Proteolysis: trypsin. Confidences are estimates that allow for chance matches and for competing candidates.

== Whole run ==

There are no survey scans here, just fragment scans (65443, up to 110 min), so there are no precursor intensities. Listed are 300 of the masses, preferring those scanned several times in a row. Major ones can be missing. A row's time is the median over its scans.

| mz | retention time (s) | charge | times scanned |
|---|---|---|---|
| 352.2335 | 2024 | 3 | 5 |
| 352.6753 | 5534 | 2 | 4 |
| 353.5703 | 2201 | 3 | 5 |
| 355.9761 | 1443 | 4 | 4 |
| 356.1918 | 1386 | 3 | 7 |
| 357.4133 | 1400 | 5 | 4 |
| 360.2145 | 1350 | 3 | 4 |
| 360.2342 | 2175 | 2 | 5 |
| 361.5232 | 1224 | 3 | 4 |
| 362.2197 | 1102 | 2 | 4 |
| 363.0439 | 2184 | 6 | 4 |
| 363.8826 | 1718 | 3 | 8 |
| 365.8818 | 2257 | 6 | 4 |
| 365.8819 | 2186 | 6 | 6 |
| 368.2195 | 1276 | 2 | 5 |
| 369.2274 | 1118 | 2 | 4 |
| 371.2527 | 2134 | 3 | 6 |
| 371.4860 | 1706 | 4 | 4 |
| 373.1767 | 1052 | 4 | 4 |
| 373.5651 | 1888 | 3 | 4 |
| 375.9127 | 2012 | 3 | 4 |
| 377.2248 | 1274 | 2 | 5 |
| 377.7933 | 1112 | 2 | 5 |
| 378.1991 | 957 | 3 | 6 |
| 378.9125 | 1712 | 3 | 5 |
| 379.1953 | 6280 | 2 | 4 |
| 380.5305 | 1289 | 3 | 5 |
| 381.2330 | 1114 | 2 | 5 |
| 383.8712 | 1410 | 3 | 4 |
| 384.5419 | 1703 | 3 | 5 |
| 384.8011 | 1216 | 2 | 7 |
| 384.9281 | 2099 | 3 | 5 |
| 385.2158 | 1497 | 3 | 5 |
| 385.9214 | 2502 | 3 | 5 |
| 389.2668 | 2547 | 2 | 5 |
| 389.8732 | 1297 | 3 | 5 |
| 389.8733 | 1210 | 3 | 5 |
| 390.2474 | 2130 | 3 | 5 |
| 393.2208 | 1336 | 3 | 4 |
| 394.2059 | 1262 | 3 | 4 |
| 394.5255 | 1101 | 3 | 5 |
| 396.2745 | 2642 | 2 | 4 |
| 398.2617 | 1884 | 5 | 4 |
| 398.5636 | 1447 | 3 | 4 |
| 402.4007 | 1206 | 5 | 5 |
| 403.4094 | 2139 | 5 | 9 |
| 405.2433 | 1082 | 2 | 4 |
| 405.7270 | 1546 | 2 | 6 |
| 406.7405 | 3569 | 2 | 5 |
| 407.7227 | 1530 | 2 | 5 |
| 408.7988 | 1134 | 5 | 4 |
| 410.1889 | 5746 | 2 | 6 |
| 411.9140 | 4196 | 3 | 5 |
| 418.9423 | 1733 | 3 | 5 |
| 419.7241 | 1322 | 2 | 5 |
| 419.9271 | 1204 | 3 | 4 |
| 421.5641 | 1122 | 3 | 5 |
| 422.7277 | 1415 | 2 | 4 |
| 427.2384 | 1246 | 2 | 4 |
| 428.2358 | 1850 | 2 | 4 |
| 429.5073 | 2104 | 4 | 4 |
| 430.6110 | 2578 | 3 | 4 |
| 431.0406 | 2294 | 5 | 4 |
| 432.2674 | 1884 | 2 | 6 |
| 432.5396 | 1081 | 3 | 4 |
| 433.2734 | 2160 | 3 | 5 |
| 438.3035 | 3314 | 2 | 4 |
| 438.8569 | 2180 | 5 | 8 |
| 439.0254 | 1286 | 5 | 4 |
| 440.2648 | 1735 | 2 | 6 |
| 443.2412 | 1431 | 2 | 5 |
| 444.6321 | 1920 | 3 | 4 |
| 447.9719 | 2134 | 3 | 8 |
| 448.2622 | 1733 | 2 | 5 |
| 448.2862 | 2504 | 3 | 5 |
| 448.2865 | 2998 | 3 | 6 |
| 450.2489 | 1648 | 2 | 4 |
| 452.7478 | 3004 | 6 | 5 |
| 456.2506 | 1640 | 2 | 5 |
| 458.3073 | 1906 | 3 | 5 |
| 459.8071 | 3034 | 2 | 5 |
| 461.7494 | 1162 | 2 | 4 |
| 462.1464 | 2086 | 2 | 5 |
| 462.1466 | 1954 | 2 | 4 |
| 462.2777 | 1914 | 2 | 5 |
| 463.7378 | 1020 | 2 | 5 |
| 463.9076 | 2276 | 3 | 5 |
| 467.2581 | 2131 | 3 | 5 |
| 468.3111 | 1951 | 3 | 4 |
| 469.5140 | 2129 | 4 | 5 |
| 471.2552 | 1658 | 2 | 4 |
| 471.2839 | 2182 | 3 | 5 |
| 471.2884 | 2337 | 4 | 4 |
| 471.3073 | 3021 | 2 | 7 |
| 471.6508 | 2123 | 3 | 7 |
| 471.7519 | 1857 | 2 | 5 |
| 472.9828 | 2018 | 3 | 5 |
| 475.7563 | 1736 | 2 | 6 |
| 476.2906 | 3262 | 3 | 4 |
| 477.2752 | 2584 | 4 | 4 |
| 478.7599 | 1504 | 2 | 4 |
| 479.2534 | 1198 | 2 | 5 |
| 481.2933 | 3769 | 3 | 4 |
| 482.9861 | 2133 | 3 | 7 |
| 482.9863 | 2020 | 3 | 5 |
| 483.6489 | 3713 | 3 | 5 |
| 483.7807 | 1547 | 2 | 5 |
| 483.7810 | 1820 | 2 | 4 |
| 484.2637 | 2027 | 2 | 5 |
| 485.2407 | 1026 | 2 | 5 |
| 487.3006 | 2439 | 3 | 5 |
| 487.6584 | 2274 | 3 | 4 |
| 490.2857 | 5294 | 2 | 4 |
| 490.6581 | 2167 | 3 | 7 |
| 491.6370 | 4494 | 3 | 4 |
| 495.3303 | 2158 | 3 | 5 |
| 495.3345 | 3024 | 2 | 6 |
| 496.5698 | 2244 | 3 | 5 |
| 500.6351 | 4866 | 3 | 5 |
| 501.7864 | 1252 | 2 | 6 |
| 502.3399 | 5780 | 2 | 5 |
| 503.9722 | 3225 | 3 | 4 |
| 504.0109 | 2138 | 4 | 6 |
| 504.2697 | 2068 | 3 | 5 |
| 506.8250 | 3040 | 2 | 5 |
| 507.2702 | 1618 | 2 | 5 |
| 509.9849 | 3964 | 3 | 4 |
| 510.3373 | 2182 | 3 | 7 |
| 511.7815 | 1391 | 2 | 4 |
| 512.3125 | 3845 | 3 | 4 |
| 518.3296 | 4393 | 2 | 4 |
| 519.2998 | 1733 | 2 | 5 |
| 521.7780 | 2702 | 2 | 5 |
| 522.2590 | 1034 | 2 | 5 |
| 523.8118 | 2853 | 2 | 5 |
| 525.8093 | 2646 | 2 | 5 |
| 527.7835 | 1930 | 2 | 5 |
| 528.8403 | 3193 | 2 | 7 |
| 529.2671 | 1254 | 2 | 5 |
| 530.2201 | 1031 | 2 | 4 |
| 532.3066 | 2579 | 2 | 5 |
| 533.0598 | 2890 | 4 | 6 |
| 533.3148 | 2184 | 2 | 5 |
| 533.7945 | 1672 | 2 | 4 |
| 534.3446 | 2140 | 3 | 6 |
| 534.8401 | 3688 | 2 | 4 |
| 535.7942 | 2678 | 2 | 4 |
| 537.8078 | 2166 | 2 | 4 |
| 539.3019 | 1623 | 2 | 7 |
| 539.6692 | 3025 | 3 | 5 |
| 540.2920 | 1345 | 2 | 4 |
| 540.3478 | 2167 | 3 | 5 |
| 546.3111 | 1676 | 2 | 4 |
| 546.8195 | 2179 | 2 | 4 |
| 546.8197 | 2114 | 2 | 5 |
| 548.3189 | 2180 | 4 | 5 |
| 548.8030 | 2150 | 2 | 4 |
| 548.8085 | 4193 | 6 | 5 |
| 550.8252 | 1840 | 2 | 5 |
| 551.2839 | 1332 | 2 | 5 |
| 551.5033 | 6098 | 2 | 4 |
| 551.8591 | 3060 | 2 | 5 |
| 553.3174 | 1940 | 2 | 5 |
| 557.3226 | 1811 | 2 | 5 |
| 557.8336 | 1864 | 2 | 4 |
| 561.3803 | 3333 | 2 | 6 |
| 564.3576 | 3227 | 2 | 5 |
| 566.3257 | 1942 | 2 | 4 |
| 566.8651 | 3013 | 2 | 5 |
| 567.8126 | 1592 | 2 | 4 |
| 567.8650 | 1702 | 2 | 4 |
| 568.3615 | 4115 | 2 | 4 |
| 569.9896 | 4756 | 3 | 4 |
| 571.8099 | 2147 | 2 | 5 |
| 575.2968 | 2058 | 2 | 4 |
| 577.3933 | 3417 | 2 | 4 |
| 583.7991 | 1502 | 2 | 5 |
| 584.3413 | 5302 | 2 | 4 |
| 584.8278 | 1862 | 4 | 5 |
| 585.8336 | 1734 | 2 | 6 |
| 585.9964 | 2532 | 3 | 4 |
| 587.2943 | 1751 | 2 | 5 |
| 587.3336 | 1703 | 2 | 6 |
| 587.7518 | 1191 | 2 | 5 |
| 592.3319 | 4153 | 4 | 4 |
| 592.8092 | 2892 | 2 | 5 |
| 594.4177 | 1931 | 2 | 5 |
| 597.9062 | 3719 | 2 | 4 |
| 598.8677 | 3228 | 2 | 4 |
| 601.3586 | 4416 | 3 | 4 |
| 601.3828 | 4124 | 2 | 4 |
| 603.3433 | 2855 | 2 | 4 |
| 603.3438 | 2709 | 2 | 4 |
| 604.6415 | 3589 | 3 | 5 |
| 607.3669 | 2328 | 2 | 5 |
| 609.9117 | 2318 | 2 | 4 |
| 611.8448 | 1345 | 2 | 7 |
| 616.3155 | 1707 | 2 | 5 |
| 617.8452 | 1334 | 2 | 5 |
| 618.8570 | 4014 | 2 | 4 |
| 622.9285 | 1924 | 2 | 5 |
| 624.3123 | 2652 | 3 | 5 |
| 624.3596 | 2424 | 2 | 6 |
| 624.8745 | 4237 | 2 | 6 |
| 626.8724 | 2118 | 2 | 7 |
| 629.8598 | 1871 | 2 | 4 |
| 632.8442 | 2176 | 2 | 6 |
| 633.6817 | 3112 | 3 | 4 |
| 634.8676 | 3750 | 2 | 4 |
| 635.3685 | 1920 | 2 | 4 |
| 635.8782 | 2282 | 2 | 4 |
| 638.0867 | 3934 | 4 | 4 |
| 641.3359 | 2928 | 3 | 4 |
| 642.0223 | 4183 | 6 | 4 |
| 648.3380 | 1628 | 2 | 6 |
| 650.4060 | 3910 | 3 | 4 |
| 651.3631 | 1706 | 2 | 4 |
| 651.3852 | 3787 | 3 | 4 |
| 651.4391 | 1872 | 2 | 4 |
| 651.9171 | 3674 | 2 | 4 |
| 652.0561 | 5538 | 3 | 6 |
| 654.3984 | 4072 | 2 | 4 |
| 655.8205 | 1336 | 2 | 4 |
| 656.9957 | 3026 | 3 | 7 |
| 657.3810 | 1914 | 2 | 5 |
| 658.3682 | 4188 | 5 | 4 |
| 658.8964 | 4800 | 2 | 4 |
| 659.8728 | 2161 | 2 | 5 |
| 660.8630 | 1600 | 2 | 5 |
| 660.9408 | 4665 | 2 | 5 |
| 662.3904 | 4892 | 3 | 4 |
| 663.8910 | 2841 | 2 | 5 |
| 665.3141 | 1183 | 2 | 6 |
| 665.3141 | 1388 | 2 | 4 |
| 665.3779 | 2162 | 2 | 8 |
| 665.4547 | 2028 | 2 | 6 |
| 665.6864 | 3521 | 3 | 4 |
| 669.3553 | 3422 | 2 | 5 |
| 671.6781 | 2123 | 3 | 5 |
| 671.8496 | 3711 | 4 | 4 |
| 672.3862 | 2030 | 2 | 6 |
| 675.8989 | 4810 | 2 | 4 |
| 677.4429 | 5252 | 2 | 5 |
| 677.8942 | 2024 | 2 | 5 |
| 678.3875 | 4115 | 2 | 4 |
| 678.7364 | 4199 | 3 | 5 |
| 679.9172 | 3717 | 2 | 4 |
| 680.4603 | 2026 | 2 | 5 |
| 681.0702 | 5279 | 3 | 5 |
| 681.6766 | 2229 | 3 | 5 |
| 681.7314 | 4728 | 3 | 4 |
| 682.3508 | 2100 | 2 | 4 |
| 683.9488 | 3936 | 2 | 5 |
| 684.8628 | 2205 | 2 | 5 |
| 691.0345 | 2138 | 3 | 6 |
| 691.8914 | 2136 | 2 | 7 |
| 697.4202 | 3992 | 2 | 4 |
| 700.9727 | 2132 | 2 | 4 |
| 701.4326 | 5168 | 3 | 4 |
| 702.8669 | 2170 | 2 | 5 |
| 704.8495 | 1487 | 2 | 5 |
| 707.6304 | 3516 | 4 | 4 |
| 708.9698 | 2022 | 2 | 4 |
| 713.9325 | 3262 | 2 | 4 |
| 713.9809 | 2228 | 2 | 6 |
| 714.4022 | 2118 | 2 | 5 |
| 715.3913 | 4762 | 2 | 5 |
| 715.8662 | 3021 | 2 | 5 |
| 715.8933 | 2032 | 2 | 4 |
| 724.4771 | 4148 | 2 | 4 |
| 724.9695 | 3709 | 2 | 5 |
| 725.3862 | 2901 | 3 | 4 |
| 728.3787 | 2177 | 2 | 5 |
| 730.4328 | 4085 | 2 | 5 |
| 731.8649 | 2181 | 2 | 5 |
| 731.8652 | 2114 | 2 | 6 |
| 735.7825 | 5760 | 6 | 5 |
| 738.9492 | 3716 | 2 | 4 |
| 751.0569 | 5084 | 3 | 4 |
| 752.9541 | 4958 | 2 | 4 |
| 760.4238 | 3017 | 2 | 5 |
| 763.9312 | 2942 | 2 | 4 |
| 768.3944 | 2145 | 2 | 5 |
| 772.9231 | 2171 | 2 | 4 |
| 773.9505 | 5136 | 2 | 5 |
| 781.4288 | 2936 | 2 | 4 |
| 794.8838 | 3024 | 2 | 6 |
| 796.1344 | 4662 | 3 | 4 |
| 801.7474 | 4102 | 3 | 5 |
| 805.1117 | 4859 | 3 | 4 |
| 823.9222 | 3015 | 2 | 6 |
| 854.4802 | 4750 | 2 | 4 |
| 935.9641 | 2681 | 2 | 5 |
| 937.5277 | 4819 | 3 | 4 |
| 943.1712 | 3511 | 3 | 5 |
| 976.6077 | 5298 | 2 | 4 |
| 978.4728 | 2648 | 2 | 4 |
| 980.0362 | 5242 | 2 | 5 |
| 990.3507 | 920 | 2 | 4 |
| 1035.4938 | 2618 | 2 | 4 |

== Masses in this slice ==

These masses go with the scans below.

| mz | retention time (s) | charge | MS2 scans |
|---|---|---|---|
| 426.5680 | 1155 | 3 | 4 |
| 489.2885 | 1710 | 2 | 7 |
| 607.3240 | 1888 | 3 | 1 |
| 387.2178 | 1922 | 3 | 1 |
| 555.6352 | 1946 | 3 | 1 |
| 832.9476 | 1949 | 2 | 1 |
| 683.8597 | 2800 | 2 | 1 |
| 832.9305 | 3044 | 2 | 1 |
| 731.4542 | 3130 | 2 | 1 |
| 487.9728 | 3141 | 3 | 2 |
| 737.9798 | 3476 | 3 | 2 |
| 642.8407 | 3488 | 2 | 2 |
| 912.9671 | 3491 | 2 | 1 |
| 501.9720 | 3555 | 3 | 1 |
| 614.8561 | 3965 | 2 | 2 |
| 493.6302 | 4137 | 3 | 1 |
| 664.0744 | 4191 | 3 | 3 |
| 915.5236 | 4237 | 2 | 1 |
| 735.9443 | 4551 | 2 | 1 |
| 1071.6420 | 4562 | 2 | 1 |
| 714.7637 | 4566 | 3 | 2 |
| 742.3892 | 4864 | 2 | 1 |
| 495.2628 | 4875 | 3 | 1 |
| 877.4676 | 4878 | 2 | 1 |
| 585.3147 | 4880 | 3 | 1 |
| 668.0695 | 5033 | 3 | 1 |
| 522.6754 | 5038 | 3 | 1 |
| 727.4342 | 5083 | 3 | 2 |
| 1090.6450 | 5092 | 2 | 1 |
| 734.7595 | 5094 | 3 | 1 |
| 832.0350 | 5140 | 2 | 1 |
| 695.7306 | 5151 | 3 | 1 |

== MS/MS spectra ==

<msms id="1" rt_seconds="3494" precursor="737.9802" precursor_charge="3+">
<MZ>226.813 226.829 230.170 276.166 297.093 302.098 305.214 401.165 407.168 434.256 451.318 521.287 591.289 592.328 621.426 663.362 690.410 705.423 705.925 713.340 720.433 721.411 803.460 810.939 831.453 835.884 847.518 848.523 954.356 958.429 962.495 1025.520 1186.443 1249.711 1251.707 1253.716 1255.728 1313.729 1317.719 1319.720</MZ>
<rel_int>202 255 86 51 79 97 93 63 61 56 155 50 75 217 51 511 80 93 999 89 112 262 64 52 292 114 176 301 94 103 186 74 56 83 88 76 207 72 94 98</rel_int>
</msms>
Suggested sequence: (tmtpro)-ESAAPAMPGHDGMGGMGGMM(ox) 50%; else (tmtpro)-ESAAPAMPGHDGMGGMGGM(ox)M 35%
Identified fragments (top candidate): 663.36: b4+, 831.45: b6+, 592.33: b3+, 962.50: b7+, 835.88: b15++, 958.43: b18++, 305.21: intact tag, 713.34: b12++, 297.09: y2+, 803.46: a6+, 407.17: int PGHD, 1186.44: y13-CH4SO+, 434.26: b1+, 521.29: b2+

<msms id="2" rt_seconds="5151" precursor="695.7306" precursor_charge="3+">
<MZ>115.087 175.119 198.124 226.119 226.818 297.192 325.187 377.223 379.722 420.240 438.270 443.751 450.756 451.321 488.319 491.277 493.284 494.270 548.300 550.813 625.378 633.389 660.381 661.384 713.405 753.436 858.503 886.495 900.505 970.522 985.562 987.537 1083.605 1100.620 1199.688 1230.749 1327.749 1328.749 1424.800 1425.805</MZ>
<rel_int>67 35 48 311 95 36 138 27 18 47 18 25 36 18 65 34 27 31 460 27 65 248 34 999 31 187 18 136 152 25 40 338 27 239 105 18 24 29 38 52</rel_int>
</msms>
Suggested sequence: (tmtpro)-DAGIPQVLSFGAHSLLR 99%
Identified fragments: 661.38: b4+, 548.30: b3+, 987.54: y9+, 226.12: int PQ, 633.39: a4+, 1100.62: y10+, 753.44: y7+, 900.51: y8+, 325.19: int PQV, 886.50: b6+, 1199.69: y11+, 625.38: y5+, 488.32: y4+, 1425.81: y13+ isotope, 198.12: int PQ-CO, 420.24: b1+, 985.56: b7+, 1424.80: y13+, 450.76: y8++, 175.12: y1+, 491.28: b2+, 494.27: y9++, 1328.75: y12+ isotope, 550.81: y10++, 377.22: y7++, 1327.75: y12+, 438.27: int IPQV, 858.50: a6+

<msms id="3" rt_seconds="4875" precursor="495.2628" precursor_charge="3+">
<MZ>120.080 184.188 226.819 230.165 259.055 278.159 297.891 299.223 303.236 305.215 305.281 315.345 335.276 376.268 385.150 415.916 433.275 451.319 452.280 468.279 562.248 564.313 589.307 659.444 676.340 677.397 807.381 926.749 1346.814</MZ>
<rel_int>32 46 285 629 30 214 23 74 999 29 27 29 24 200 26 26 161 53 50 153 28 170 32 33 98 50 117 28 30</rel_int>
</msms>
Suggested sequence: (tmtpro)-QMLMSWVER 99%
Identified fragments: 564.31: b2+, 433.28: b1+, 807.38: y6+, 676.34: y5+, 677.40: b3+, 589.31: y4+, 305.22: intact tag

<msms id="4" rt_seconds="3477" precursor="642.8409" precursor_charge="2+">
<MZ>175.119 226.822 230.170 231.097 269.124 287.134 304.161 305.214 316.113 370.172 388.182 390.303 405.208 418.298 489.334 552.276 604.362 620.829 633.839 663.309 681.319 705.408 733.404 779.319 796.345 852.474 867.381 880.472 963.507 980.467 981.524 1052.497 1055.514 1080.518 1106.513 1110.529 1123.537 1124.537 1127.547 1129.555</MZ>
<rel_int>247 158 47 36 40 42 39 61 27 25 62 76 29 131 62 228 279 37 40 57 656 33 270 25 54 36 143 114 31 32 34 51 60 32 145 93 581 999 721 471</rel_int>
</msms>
Suggested sequence: (tmtpro)-IADEFTER 99%
Identified fragments: 681.32: y5+, 604.36: b3+, 733.40: b4+, 175.12: y1+, 552.28: y4+, 867.38: y7+, 418.30: b1+, 880.47: b5+, 390.30: a1+, 388.18: y3-NH3+, 489.33: b2+, 305.21: intact tag, 663.31: y5-H2O+, 796.35: y6+, 287.13: y2-NH3+, 633.84: prec-H2O++, 304.16: y2+, 231.10: int TE, 852.47: a5+, 981.52: b6+, 705.41: a4+, 963.51: b6-H2O+, 405.21: y3+, 316.11: int ADE, 779.32: y6-NH3+

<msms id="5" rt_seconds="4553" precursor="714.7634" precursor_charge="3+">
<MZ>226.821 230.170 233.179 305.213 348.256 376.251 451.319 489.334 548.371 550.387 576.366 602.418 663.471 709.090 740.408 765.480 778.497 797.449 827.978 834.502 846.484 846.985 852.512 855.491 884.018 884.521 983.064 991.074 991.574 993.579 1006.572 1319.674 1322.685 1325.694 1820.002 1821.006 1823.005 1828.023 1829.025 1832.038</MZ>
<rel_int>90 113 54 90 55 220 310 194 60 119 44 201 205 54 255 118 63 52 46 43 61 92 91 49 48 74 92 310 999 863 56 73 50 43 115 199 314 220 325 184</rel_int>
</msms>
Suggested sequence: (tmtpro)-ALLYSINREDLVK(tmtpro) 99%
Identified fragments: 451.32: y1+, 740.41: b10++, 376.25: b1+, 663.47: y3+, 602.42: b3+, 489.33: b2+, 550.39: y2+, 765.48: b4+, 846.99: b12++ isotope, 852.51: b5+, 305.21: intact tag, 884.52: y12++ isotope, 778.50: y4+, 846.48: b12++, 348.26: a1+, 709.09: prec-NH3+++, 884.02: y12++, 834.50: b5-H2O+

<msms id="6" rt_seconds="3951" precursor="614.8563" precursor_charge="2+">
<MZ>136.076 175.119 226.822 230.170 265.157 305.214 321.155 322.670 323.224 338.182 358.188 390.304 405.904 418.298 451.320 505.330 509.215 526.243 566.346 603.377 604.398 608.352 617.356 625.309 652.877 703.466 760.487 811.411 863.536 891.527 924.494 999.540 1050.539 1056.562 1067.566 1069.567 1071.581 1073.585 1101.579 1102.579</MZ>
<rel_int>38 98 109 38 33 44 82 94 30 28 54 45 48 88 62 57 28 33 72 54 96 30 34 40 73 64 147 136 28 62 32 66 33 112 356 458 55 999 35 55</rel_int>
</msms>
Suggested sequence: (tmtpro)-ISVVGMYR 99%
Identified fragments: 760.49: b5+, 811.41: y7+, 175.12: y1+, 604.40: b3+, 418.30: b1+, 321.16: y2-NH3+, 703.47: b4+, 891.53: b6+, 505.33: b2+, 390.30: a1+, 305.21: intact tag, 625.31: y5+, 136.08: Imm-Y, 526.24: y4+, 509.22: y4-NH3+, 338.18: y2+, 863.54: a6+

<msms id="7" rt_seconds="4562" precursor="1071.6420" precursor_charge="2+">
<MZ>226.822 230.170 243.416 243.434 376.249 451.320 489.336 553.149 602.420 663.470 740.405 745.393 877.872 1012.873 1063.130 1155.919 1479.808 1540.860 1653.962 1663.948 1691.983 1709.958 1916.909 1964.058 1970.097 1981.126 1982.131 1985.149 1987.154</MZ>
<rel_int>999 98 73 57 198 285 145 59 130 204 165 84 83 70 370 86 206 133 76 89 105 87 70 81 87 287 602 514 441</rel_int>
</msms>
Same neutral mass as scan 5, in a different charge state and at about the same time. The peaks in common include scan 5's b1+, b2+, b3+, b10++, y1+ and y3+.
Suggested sequence: (tmtpro)-ALLYSINREDLVK(tmtpro) 90%
Identified fragments: 1063.13: prec-NH3++, 451.32: y1+, 1479.81: b10+, 663.47: y3+, 376.25: b1+, 740.41: b10++, 489.34: b2+, 1540.86: y10+, 602.42: b3+, 1653.96: y11+

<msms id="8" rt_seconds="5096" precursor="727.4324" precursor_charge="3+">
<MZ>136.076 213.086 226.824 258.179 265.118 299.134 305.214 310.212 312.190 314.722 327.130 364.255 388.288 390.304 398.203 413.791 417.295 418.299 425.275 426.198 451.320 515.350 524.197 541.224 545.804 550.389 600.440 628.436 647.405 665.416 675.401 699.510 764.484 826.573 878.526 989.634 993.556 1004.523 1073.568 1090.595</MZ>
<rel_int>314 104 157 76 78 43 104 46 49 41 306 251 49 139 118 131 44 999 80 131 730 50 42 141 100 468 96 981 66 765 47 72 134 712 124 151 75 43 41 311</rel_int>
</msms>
Suggested sequence: (tmtpro)-LPIVVYTPDNVDVK(tmtpro) 99%
Identified fragments: 418.30: b1+, 628.44: b3+, 665.42: y3+, 451.32: y1+, 826.57: b5+, 550.39: y2+, 136.08: Imm-Y, 327.13: int PDN, 989.63: b6+, 541.22: int PDNVD, 390.30: a1+, 764.48: y4+, 426.20: int PDNV, 878.53: y5+, 305.21: intact tag, 213.09: int PD, 545.80: y7++, 600.44: a3+, 265.12: int YT, 993.56: y6+, 647.41: y3-H2O+, 515.35: b2+, 310.21: int PIV

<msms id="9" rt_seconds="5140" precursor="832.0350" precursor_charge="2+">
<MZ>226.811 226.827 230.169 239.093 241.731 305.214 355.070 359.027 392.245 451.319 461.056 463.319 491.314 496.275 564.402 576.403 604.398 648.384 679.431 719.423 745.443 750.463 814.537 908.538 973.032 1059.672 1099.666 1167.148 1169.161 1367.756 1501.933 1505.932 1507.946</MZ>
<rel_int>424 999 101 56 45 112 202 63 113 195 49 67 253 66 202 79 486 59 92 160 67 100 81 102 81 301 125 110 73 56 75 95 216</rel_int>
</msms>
Suggested sequence: (tmtpro)-SVLPIVADIK(tmtpro) 99%
Identified fragments: 604.40: b3+, 1059.67: y7+, 491.31: b2+, 564.40: y2+, 451.32: y1+, 1099.67: b8+, 392.25: b1+, 305.21: intact tag, 750.46: y4+, 679.43: y3+, 814.54: b5+, 576.40: a3+, 463.32: a2+, 496.28: int PIVAD

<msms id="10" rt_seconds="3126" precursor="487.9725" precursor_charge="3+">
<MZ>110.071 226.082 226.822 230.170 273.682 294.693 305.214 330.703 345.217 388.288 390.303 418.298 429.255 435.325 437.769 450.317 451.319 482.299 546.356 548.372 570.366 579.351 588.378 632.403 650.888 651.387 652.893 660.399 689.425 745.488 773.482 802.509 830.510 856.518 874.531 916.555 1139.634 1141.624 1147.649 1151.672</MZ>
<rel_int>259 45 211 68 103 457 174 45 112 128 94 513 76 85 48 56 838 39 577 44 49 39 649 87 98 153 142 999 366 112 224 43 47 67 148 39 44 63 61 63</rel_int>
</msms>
Suggested sequence: (tmtpro)-LQNLTHK(tmtpro) 99%
Identified fragments: 660.40: b3+, 451.32: y1+, 588.38: y2+, 546.36: b2+, 418.30: b1+, 294.69: y2++, 689.43: y3+, 110.07: Imm-H, 773.48: b4+, 305.21: intact tag, 874.53: b5+, 345.22: y3++, 745.49: a4+, 390.30: a1+, 632.40: a3+, 856.52: b5-H2O+, 570.37: y2-H2O+, 802.51: y4+, 482.30: prec-NH3+++, 916.56: y5+

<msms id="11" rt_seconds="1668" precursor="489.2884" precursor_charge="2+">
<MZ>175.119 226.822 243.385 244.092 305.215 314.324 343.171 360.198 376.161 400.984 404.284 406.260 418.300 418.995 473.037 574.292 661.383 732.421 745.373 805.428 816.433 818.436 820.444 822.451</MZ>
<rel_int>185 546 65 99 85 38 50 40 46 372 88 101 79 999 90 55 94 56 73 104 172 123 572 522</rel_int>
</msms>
Suggested sequence: none found

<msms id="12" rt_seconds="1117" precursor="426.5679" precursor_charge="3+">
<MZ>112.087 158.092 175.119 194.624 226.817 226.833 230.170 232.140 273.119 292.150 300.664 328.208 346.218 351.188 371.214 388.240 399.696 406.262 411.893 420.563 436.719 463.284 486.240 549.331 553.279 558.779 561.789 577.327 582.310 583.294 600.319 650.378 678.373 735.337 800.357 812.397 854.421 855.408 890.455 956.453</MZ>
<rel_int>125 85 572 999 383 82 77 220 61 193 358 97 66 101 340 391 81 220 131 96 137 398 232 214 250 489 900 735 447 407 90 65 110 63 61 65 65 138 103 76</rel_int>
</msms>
Suggested sequence: (tmtpro)-TGNTPDGRR 99%
Identified fragments: 194.62: y3++, 577.33: b3+, 175.12: y1+, 582.31: y5-H2O+, 583.29: y5-NH3+, 463.28: b2+, 388.24: y3+, 300.66: y5++, 371.21: y3-NH3+, 486.24: y4-NH3+, 406.26: b1+, 549.33: a3+, 292.15: y5-NH3++, 855.41: y8-NH3+, 436.72: y8++, 112.09: Imm-R-NH3, 678.37: b4+, 890.46: b6+, 351.19: y6++, 420.56: prec-H2O+++, 600.32: y5+, 158.09: y1-NH3+, 399.70: y7-NH3++, 854.42: y8-H2O+, 650.38: a4+, 273.12: int GNT

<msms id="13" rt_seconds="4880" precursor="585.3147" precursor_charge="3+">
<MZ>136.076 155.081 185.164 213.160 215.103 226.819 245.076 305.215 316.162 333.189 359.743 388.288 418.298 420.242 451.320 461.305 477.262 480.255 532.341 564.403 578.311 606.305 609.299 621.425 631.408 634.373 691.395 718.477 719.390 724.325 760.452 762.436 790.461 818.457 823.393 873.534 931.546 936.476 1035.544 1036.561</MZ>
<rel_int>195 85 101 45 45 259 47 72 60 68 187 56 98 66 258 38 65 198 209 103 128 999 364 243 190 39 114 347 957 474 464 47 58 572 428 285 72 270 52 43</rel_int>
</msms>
Suggested sequence: (tmtpro)-DGEIVIVDEFTGR 99%
Identified fragments: 606.31: b3+, 719.39: b4+, 818.46: b5+, 724.33: y6+, 823.39: y7+, 609.30: y5+, 936.48: y8+, 480.26: y4+, 578.31: a3+, 691.40: a4+, 185.16: int IV-CO, 931.55: b6+, 305.22: intact tag, 333.19: y3+, 420.24: b1+, 477.26: b2+, 316.16: y3-NH3+, 790.46: a5+, 1035.54: y9+, 245.08: int DE, 215.10: int VD, 213.16: int IV
Likely co-fragmented peptide: (tmtpro)-LNVELYPGLK(tmtpro), charge 3, m/z 585.36; its peaks: 451.32: y1+, 532.34: b2+, 564.40: y2+, 621.43: y3+, 631.41: b3+, 718.48: y4+, 760.45: b4+, 873.53: b5+

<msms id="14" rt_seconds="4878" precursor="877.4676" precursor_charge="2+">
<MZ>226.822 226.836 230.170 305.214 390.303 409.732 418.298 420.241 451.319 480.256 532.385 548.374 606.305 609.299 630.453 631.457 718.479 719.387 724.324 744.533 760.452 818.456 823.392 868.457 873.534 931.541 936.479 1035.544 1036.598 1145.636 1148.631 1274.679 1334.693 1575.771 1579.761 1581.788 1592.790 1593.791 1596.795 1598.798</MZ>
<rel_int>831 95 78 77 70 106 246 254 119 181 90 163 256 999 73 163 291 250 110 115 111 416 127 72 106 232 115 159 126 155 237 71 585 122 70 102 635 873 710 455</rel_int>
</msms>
Same neutral mass as scan 13, at another charge and at about the same time. Shared peaks include scan 13's b5+, b6+, y4+, y5+, y6+, y7+, y8+ and y9+.
Suggested sequence: (tmtpro)-DGEIVIVDEFTGR 99%
Identified fragments: 609.30: y5+, 1334.69: y12+, 818.46: b5+, 606.31: b3+, 420.24: b1+, 719.39: b4+, 1148.63: y10+, 931.54: b6+, 480.26: y4+, 1035.54: y9+, 1145.64: b8+, 823.39: y7+, 936.48: y8+, 724.32: y6+, 305.21: intact tag, 868.46: prec-H2O++, 1274.68: b9+

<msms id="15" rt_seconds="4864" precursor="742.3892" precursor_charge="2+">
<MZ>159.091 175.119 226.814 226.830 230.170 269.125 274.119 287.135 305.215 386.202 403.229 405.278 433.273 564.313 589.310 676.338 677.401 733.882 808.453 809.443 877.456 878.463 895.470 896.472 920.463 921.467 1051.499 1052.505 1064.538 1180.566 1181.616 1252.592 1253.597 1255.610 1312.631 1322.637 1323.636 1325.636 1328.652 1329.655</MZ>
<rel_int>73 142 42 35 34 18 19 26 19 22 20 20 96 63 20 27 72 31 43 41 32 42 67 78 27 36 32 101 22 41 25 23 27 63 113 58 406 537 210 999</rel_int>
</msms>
Same neutral mass as scan 3, in a different charge state and at about the same time. Recurring here: that scan's b1+, b2+, b3+, y4+ and y5+.
Suggested sequence: (tmtpro)-QMLMSWVER 99%
Identified fragments: 175.12: y1+, 433.27: b1+, 159.09: Imm-W, 677.40: b3+, 895.47: b5+, 564.31: b2+, 877.46: b5-H2O+, 1051.50: y8+, 733.88: prec-NH3++, 676.34: y5+, 920.46: y7+, 287.14: y2-NH3+, 386.20: y3-NH3+, 405.28: a1+, 403.23: y3+, 589.31: y4+, 305.22: intact tag

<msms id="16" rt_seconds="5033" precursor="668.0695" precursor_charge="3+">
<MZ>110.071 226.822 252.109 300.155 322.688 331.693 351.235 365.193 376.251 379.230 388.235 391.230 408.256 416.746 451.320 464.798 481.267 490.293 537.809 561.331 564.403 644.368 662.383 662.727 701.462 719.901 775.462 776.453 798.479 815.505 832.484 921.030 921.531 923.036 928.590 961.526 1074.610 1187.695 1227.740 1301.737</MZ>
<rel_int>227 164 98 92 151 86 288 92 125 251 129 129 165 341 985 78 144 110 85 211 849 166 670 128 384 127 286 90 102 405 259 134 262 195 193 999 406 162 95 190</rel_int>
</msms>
Suggested sequence: (tmtpro)-ANATLGEIINHLK(tmtpro) 99%
Identified fragments: 961.53: b7+, 451.32: y1+, 564.40: y2+, 662.38: b4+, 1074.61: b8+, 815.51: y4+, 701.46: y3+, 351.24: y3++, 775.46: b5+, 832.48: b6+, 110.07: Imm-H, 561.33: b3+, 928.59: y5+, 1301.74: b10+, 644.37: b4-H2O+, 408.26: y4++, 1187.70: b9+, 719.90: b11++, 376.25: b1+, 490.29: b2+, 798.48: y4-NH3+, 252.11: int NH, 1227.74: y8+, 365.19: int INH, 300.16: int LGE, 464.80: y5++

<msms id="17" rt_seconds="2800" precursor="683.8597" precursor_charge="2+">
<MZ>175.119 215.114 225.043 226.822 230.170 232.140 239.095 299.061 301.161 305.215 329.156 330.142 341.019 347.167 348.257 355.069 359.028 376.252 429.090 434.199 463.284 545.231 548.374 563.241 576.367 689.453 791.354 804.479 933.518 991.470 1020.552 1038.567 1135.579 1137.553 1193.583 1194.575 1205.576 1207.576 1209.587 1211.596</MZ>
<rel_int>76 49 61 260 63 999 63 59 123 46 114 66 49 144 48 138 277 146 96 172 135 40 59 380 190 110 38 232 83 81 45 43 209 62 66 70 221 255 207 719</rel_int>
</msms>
Suggested sequence: (tmtpro)-ASIIDESN(deam)GR 99%
Identified fragments: 232.14: y2+, 563.24: y5+, 804.48: b5+, 1135.58: b8+, 576.37: b3+, 434.20: y4+, 376.25: b1+, 347.17: y3+, 463.28: b2+, 329.16: y3-H2O+, 689.45: b4+, 933.52: b6+, 991.47: y9+, 175.12: y1+, 330.14: y3-NH3+, 548.37: a3+, 215.11: y2-NH3+, 348.26: a1+, 305.22: intact tag, 1020.55: b7+, 545.23: y5-H2O+, 791.35: y7+

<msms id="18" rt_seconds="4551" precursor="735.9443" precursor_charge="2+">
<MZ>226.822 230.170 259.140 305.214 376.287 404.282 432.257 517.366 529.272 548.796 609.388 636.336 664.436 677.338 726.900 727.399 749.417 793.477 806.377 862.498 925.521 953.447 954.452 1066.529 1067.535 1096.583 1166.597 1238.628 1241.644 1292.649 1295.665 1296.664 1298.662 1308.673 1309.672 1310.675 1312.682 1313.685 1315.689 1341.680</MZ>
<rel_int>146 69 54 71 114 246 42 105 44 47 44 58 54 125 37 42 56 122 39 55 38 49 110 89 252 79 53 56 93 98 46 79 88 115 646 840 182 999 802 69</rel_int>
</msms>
Suggested sequence: (tmtpro)-AMELLTGK(tmtpro) 90%
Identified fragments: 305.21: intact tag, 636.34: b3+, 749.42: b4+, 862.50: b5+, 609.39: y3+
Likely co-fragmented peptide: (tmtpro)-VLFEMNGVTR, charge 2, m/z 735.41; its peaks: 432.26: y4+, 517.37: b2+, 664.44: b3+, 677.34: y6+, 793.48: b4+, 806.38: y7+, 953.45: y8+, 1066.53: y9+

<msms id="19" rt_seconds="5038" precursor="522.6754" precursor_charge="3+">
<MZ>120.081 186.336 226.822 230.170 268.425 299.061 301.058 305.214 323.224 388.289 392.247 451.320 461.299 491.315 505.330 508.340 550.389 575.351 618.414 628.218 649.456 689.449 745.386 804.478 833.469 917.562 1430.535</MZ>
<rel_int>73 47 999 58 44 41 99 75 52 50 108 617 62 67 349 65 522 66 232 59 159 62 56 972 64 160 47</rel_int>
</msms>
Suggested sequence: (tmtpro)-SIIADIVVK(tmtpro) 99%
Identified fragments: 804.48: b5+, 451.32: y1+, 550.39: y2+, 505.33: b2+, 618.41: b3+, 917.56: b6+, 649.46: y3+, 392.25: b1+, 305.21: intact tag, 689.45: b4+

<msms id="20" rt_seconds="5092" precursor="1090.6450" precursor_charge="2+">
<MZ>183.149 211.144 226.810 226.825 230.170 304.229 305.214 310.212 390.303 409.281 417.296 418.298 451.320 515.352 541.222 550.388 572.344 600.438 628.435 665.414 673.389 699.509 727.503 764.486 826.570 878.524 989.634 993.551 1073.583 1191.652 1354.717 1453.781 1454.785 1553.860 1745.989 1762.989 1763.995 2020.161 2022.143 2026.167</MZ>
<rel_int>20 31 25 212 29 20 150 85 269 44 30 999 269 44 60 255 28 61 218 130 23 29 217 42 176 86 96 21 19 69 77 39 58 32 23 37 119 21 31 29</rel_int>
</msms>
Same neutral mass as scan 8, in a different charge state and at about the same time. The peaks in common include that scan's b5+, b6+, y1+, y2+, y3+, y4+, y5+ and y6+.
Suggested sequence: (tmtpro)-LPIVVYTPDNVDVK(tmtpro) 99%
Identified fragments: 418.30: b1+, 390.30: a1+, 451.32: y1+, 550.39: y2+, 628.44: b3+, 727.50: b4+, 826.57: b5+, 305.21: intact tag, 665.41: y3+, 989.63: b6+, 878.52: y5+, 310.21: int PIV, 1354.72: y9+, 1191.65: y8+, 600.44: a3+, 541.22: int PDNVD, 1454.79: y10+ isotope, 515.35: b2+, 409.28: int PIVV, 764.49: y4+, 1453.78: y10+, 1762.99: y13+, 211.14: int PI, 699.51: a4+, 572.34: int PIVVY, 673.39: int PIVVYT, 993.55: y6+, 183.15: int PI-CO, 1073.58: y7-NH3+

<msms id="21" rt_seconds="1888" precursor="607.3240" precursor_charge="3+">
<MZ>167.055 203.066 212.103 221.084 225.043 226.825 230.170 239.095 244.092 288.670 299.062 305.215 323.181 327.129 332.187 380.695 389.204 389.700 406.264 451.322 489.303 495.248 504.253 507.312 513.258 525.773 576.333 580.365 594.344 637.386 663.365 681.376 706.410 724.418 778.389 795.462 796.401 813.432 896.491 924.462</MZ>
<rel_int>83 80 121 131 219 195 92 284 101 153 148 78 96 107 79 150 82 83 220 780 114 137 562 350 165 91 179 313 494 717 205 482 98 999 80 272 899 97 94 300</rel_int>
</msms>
Suggested sequence: (tmtpro)-TTSSDQTASGEK(tmtpro) 99%
Identified fragments: 724.42: y4+, 796.40: b5+, 451.32: y1+, 637.39: y3+, 594.34: b3+, 681.38: b4+, 507.31: b2+, 580.37: y2+, 924.46: b6+, 795.46: y5+, 406.26: b1+, 663.37: b4-H2O+, 576.33: b3-H2O+, 489.30: b2-H2O+, 244.09: int DQ, 706.41: y4-H2O+, 778.39: b5-H2O+, 203.07: int SD, 305.22: intact tag

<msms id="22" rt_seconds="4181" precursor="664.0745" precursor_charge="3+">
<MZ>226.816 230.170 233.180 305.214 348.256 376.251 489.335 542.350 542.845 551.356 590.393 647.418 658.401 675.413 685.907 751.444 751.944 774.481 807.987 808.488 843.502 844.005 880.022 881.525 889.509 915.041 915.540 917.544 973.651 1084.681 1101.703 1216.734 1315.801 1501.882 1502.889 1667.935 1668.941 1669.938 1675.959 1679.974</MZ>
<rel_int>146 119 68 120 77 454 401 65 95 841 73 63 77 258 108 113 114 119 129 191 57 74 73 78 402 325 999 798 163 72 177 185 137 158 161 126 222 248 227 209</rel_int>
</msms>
Suggested sequence: (tmtpro)-AIWVDQGPVLK(tmtpro)R 99%
Identified fragments: 551.36: y7++, 376.25: b1+, 889.51: b5+, 489.34: b2+, 675.41: b3+, 808.49: y11++ isotope, 1216.73: y8+, 1101.70: y7+, 973.65: y6+, 1502.89: y10+ isotope, 1501.88: y10+, 1315.80: y9+, 807.99: y11++, 305.21: intact tag, 774.48: b4+, 751.94: y10++ isotope, 751.44: y10++, 542.85: y7-NH3++, 348.26: a1+, 658.40: y9++, 590.39: y2-NH3+, 1084.68: y7-NH3+, 647.42: a3+

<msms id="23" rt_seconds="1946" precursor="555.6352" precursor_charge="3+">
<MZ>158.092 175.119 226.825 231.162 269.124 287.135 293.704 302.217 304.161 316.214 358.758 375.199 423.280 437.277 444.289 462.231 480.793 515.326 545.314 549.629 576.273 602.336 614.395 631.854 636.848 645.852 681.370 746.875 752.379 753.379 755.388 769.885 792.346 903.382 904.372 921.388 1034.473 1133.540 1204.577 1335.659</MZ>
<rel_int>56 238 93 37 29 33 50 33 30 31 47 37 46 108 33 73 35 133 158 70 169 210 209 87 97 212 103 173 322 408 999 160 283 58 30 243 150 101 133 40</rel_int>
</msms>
Suggested sequence: (tmtpro)-RAVIESENSAER 99%
Identified fragments: 792.35: y7+, 921.39: y8+, 175.12: y1+, 645.85: b9++, 602.34: b8++, 614.40: b3-NH3+, 576.27: y5+, 545.31: b7++, 1034.47: y9+, 515.33: b2-NH3+, 1204.58: y11+, 437.28: b5++, 681.37: b10++, 1133.54: y10+, 636.85: b9-H2O++, 462.23: y4+, 549.63: prec-H2O+++, 903.38: y8-H2O+, 158.09: y1-NH3+, 231.16: b1++, 375.20: y3+, 480.79: b6++, 287.14: y2-NH3+, 316.21: b3++, 304.16: y2+

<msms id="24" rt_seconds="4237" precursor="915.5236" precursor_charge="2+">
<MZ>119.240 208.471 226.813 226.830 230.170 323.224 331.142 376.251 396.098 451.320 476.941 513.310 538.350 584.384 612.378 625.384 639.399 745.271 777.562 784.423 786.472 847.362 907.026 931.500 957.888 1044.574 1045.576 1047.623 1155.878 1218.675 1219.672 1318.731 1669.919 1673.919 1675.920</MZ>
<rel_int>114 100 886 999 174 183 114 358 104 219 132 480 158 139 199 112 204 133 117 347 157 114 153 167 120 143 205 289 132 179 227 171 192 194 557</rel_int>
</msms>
Suggested sequence: (tmtpro)-AHVGDFIFTSK(tmtpro) 99%
Identified fragments: 513.31: b2+, 376.25: b1+, 784.42: b5+, 1219.67: y8+ isotope, 451.32: y1+, 639.40: y3+, 612.38: b3+, 1218.68: y8+, 931.50: b6+, 538.35: y2+, 786.47: y4+, 907.03: prec-NH3++, 1044.57: b7+, 584.38: a3+

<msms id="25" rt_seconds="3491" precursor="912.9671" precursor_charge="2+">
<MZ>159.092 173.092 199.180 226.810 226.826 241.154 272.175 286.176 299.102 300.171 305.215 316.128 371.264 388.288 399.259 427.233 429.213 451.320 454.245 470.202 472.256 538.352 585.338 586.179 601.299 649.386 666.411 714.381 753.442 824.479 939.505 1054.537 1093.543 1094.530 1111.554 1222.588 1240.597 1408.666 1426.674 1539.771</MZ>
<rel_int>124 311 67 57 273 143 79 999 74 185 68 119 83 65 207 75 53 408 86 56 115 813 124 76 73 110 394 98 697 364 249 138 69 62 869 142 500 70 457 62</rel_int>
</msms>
Suggested sequence: TAIIWEGDDASQSK(tmtpro) 99%
Identified fragments: 286.18: b3+, 1111.55: y8+, 538.35: y2+, 753.44: y4+, 1240.60: y9+, 1426.67: y10+, 451.32: y1+, 666.41: y3+, 824.48: y5+, 173.09: b2+, 939.51: y6+, 399.26: b4+, 300.17: int IW, 1222.59: y9-H2O+, 1054.54: y7+, 585.34: b5+, 159.09: Imm-W, 316.13: int WE, 649.39: y3-NH3+, 714.38: b6+, 371.26: a4+, 272.18: int IW-CO, 1408.67: y10-H2O+, 1093.54: y8-H2O+, 305.22: intact tag, 1539.77: y11+, 1094.53: y8-NH3+, 429.21: int IWE

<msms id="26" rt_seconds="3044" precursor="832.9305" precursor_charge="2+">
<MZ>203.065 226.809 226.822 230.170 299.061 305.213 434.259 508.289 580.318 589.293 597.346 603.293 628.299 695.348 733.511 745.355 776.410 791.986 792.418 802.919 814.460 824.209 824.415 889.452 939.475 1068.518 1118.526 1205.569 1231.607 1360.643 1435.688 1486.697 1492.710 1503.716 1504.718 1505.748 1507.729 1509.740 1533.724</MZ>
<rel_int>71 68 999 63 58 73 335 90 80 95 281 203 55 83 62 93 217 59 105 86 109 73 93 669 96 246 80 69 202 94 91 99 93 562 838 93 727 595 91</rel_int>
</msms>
Suggested sequence: (tmtpro)-EINDYEHLATR 99%
Identified fragments: 889.45: y7+, 434.26: b1+, 597.35: y5+, 1068.52: b6+, 776.41: b4+, 603.29: b7++, 1231.61: y10+, 939.48: b5+, 824.42: prec-NH3++, 695.35: b9++, 1118.53: y9+, 580.32: y5-NH3+, 305.21: intact tag, 1205.57: b7+

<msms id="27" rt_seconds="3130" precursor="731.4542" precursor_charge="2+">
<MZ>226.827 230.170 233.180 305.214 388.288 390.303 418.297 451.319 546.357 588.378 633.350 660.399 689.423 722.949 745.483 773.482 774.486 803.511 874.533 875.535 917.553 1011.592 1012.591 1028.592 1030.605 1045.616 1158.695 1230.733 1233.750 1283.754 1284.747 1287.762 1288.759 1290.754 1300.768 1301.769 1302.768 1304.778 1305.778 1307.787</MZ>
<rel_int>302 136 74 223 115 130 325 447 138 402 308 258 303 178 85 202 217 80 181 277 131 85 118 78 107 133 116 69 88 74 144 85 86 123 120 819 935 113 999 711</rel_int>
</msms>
Same neutral mass as scan 10, in a different charge state and at about the same time. Recurring here: scan 10's b1+, b2+, b3+, b4+, b5+, y1+, y2+ and y3+.
Suggested sequence: (tmtpro)-LQNLTHK(tmtpro) 99%
Identified fragments: 451.32: y1+, 588.38: y2+, 418.30: b1+, 689.42: y3+, 660.40: b3+, 305.21: intact tag, 773.48: b4+, 874.53: b5+, 546.36: b2+, 390.30: a1+, 1011.59: b6+, 745.48: a4+

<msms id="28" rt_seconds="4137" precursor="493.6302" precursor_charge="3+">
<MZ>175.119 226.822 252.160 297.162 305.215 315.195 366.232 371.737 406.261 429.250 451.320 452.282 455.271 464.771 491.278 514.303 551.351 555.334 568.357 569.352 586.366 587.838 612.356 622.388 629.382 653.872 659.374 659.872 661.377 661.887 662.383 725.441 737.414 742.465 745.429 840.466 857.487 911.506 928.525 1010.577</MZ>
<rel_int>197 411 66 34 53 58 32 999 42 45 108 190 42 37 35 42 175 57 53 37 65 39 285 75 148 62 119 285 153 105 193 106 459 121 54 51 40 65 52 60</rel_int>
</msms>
Suggested sequence: (tmtpro)-FVADIGGALRR 99%
Identified fragments: 371.74: y7++, 737.41: b4+, 612.36: y6-NH3+, 175.12: y1+, 452.28: b1+, 551.35: b2+, 629.38: y6+, 742.47: y7+, 725.44: y7-NH3+, 622.39: b3+, 911.51: y9-NH3+, 1010.58: y10-NH3+, 315.20: y6++, 555.33: y5-NH3+, 305.22: intact tag, 928.53: y9+, 840.47: y8-NH3+, 429.25: y8++, 514.30: y10++, 857.49: y8+, 464.77: y9++

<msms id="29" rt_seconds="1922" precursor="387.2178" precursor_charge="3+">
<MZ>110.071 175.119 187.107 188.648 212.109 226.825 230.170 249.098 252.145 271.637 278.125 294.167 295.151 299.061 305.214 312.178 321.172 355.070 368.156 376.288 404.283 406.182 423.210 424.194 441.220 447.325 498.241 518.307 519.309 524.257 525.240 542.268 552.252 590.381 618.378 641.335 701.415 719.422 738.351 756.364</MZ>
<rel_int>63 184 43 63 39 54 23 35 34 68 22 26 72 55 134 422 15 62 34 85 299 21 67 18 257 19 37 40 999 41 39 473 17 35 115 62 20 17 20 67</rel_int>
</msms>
Suggested sequence: (tmtpro)-VDVTEHR 99%
Identified fragments: 519.31: b2+, 542.27: y4+, 312.18: y2+, 404.28: b1+, 441.22: y3+, 175.12: y1+, 305.21: intact tag, 618.38: b3+, 376.29: a1+, 295.15: y2-NH3+, 271.64: y4++, 423.21: y3-H2O+, 756.36: y6+, 110.07: Imm-H, 641.34: y5+, 524.26: y4-H2O+, 525.24: y4-NH3+, 212.11: y3-H2O++, 590.38: a3+, 368.16: int TEH, 294.17: y2-H2O+, 701.42: b4-H2O+, 738.35: y6-H2O+, 424.19: y3-NH3+, 719.42: b4+, 321.17: y5++

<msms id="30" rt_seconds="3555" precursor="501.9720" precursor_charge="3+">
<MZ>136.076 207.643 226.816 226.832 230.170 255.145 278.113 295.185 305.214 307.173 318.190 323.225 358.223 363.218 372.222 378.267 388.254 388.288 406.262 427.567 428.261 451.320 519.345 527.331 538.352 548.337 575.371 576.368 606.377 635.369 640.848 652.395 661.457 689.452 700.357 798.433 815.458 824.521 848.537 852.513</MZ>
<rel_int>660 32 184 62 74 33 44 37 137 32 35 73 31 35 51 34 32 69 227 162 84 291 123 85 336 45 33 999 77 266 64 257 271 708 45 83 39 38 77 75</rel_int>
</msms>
Suggested sequence: (tmtpro)-TIGLYNSK(tmtpro) 99%
Identified fragments: 576.37: b3+, 689.45: b4+, 136.08: Imm-Y, 538.35: y2+, 451.32: y1+, 661.46: a4+, 635.37: y3-NH3+, 652.40: y3+, 406.26: b1+, 305.21: intact tag, 519.35: b2+, 798.43: y4-NH3+, 852.51: b5+, 278.11: int YN, 815.46: y4+, 824.52: a5+, 318.19: y3-NH3++, 378.27: a1+

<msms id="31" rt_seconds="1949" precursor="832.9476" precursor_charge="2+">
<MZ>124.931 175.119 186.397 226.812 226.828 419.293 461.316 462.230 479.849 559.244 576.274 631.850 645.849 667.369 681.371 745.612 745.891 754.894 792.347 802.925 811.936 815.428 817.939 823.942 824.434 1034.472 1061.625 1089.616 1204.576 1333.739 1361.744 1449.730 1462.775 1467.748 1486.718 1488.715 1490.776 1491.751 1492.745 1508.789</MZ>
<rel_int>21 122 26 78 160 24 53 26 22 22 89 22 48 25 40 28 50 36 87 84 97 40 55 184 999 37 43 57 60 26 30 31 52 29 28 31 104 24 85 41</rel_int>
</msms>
Same neutral mass as scan 23, at another charge and at about the same time. Recurring here: that scan's b9++, b10++, y1+, y4+, y5+, y7+, y9+ and y11+.
Suggested sequence: (tmtpro)-RAVIESENSAER 99%
Identified fragments: 824.43: prec-NH3++, 823.94: prec-H2O++, 175.12: y1+, 1490.78: b11+, 576.27: y5+, 792.35: y7+, 1204.58: y11+, 1089.62: b7+, 461.32: b1+, 1462.78: a11+, 745.89: b11++, 645.85: b9++, 1061.63: a7+, 681.37: b10++, 1034.47: y9+, 1361.74: b10+, 462.23: y4+, 1333.74: a10+, 559.24: y5-NH3+

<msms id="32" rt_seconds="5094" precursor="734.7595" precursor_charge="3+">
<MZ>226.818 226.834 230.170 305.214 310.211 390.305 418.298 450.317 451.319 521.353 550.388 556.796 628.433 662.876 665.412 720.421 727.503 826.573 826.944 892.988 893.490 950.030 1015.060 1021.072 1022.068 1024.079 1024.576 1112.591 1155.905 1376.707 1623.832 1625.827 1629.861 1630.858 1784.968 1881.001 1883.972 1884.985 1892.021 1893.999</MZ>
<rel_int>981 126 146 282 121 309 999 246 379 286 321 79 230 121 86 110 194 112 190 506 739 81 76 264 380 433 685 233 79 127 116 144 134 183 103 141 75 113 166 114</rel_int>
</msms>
Against scan 20, this peptide measures about 21.98 Da heavier. The peaks in common include scan 20's b1+, b3+, b4+, b5+, y1+, y2+ and y3+. Shifted by that mass: scan 20's y9+ to 1376.71, y13+ to 1784.97.
Suggested sequence: (tmtpro)-LPIVVYTPDNVDVK(tmtpro) with a sodium ion in place of a proton (+21.982 Da); the site is not settled 90%
Identified fragments: 418.30: b1+, 893.49: y13++ isotope, 892.99: y13++, 451.32: y1+, 550.39: y2+, 390.31: a1+, 305.21: intact tag, 1112.59: y7+, 628.43: b3+, 727.50: b4+, 1376.71: y9+, 310.21: int PIV, 826.57: b5+, 1784.97: y13+, 665.41: y3+, 556.80: y7++

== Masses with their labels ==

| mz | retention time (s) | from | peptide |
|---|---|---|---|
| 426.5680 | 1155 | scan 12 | (tmtpro)-TGNTPDGRR |
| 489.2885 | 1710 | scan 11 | no label |
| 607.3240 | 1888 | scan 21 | (tmtpro)-TTSSDQTASGEK(tmtpro) |
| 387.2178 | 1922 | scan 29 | (tmtpro)-VDVTEHR |
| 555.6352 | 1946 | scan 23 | (tmtpro)-RAVIESENSAER |
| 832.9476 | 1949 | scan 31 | (tmtpro)-RAVIESENSAER |
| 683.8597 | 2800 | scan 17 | (tmtpro)-ASIIDESN(deam)GR |
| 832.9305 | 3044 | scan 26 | (tmtpro)-EINDYEHLATR |
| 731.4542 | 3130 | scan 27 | (tmtpro)-LQNLTHK(tmtpro) |
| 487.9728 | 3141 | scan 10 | (tmtpro)-LQNLTHK(tmtpro) |
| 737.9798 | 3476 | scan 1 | (tmtpro)-ESAAPAMPGHDGMGGMGGMM(ox) (site uncertain) |
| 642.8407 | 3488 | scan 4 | (tmtpro)-IADEFTER |
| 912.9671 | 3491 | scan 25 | TAIIWEGDDASQSK(tmtpro) |
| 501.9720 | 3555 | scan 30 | (tmtpro)-TIGLYNSK(tmtpro) |
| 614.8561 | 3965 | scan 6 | (tmtpro)-ISVVGMYR |
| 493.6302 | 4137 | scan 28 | (tmtpro)-FVADIGGALRR |
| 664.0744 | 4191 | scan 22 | (tmtpro)-AIWVDQGPVLK(tmtpro)R |
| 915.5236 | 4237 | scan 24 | (tmtpro)-AHVGDFIFTSK(tmtpro) |
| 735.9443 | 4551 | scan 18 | (tmtpro)-AMELLTGK(tmtpro) |
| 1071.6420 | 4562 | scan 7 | (tmtpro)-ALLYSINREDLVK(tmtpro) |
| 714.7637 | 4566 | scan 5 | (tmtpro)-ALLYSINREDLVK(tmtpro) |
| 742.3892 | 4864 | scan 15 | (tmtpro)-QMLMSWVER |
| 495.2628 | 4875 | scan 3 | (tmtpro)-QMLMSWVER |
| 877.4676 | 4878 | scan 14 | (tmtpro)-DGEIVIVDEFTGR |
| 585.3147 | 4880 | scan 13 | (tmtpro)-DGEIVIVDEFTGR |
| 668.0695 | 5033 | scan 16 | (tmtpro)-ANATLGEIINHLK(tmtpro) |
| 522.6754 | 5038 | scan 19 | (tmtpro)-SIIADIVVK(tmtpro) |
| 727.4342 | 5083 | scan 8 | (tmtpro)-LPIVVYTPDNVDVK(tmtpro) |
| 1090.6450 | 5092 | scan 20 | (tmtpro)-LPIVVYTPDNVDVK(tmtpro) |
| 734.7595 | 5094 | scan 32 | (tmtpro)-LPIVVYTPDNVDVK(tmtpro) with a sodium ion in place of a proton (+21.982 Da) (unlocalised) |
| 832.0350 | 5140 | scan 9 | (tmtpro)-SVLPIVADIK(tmtpro) |
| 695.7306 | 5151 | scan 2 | (tmtpro)-DAGIPQVLSFGAHSLLR |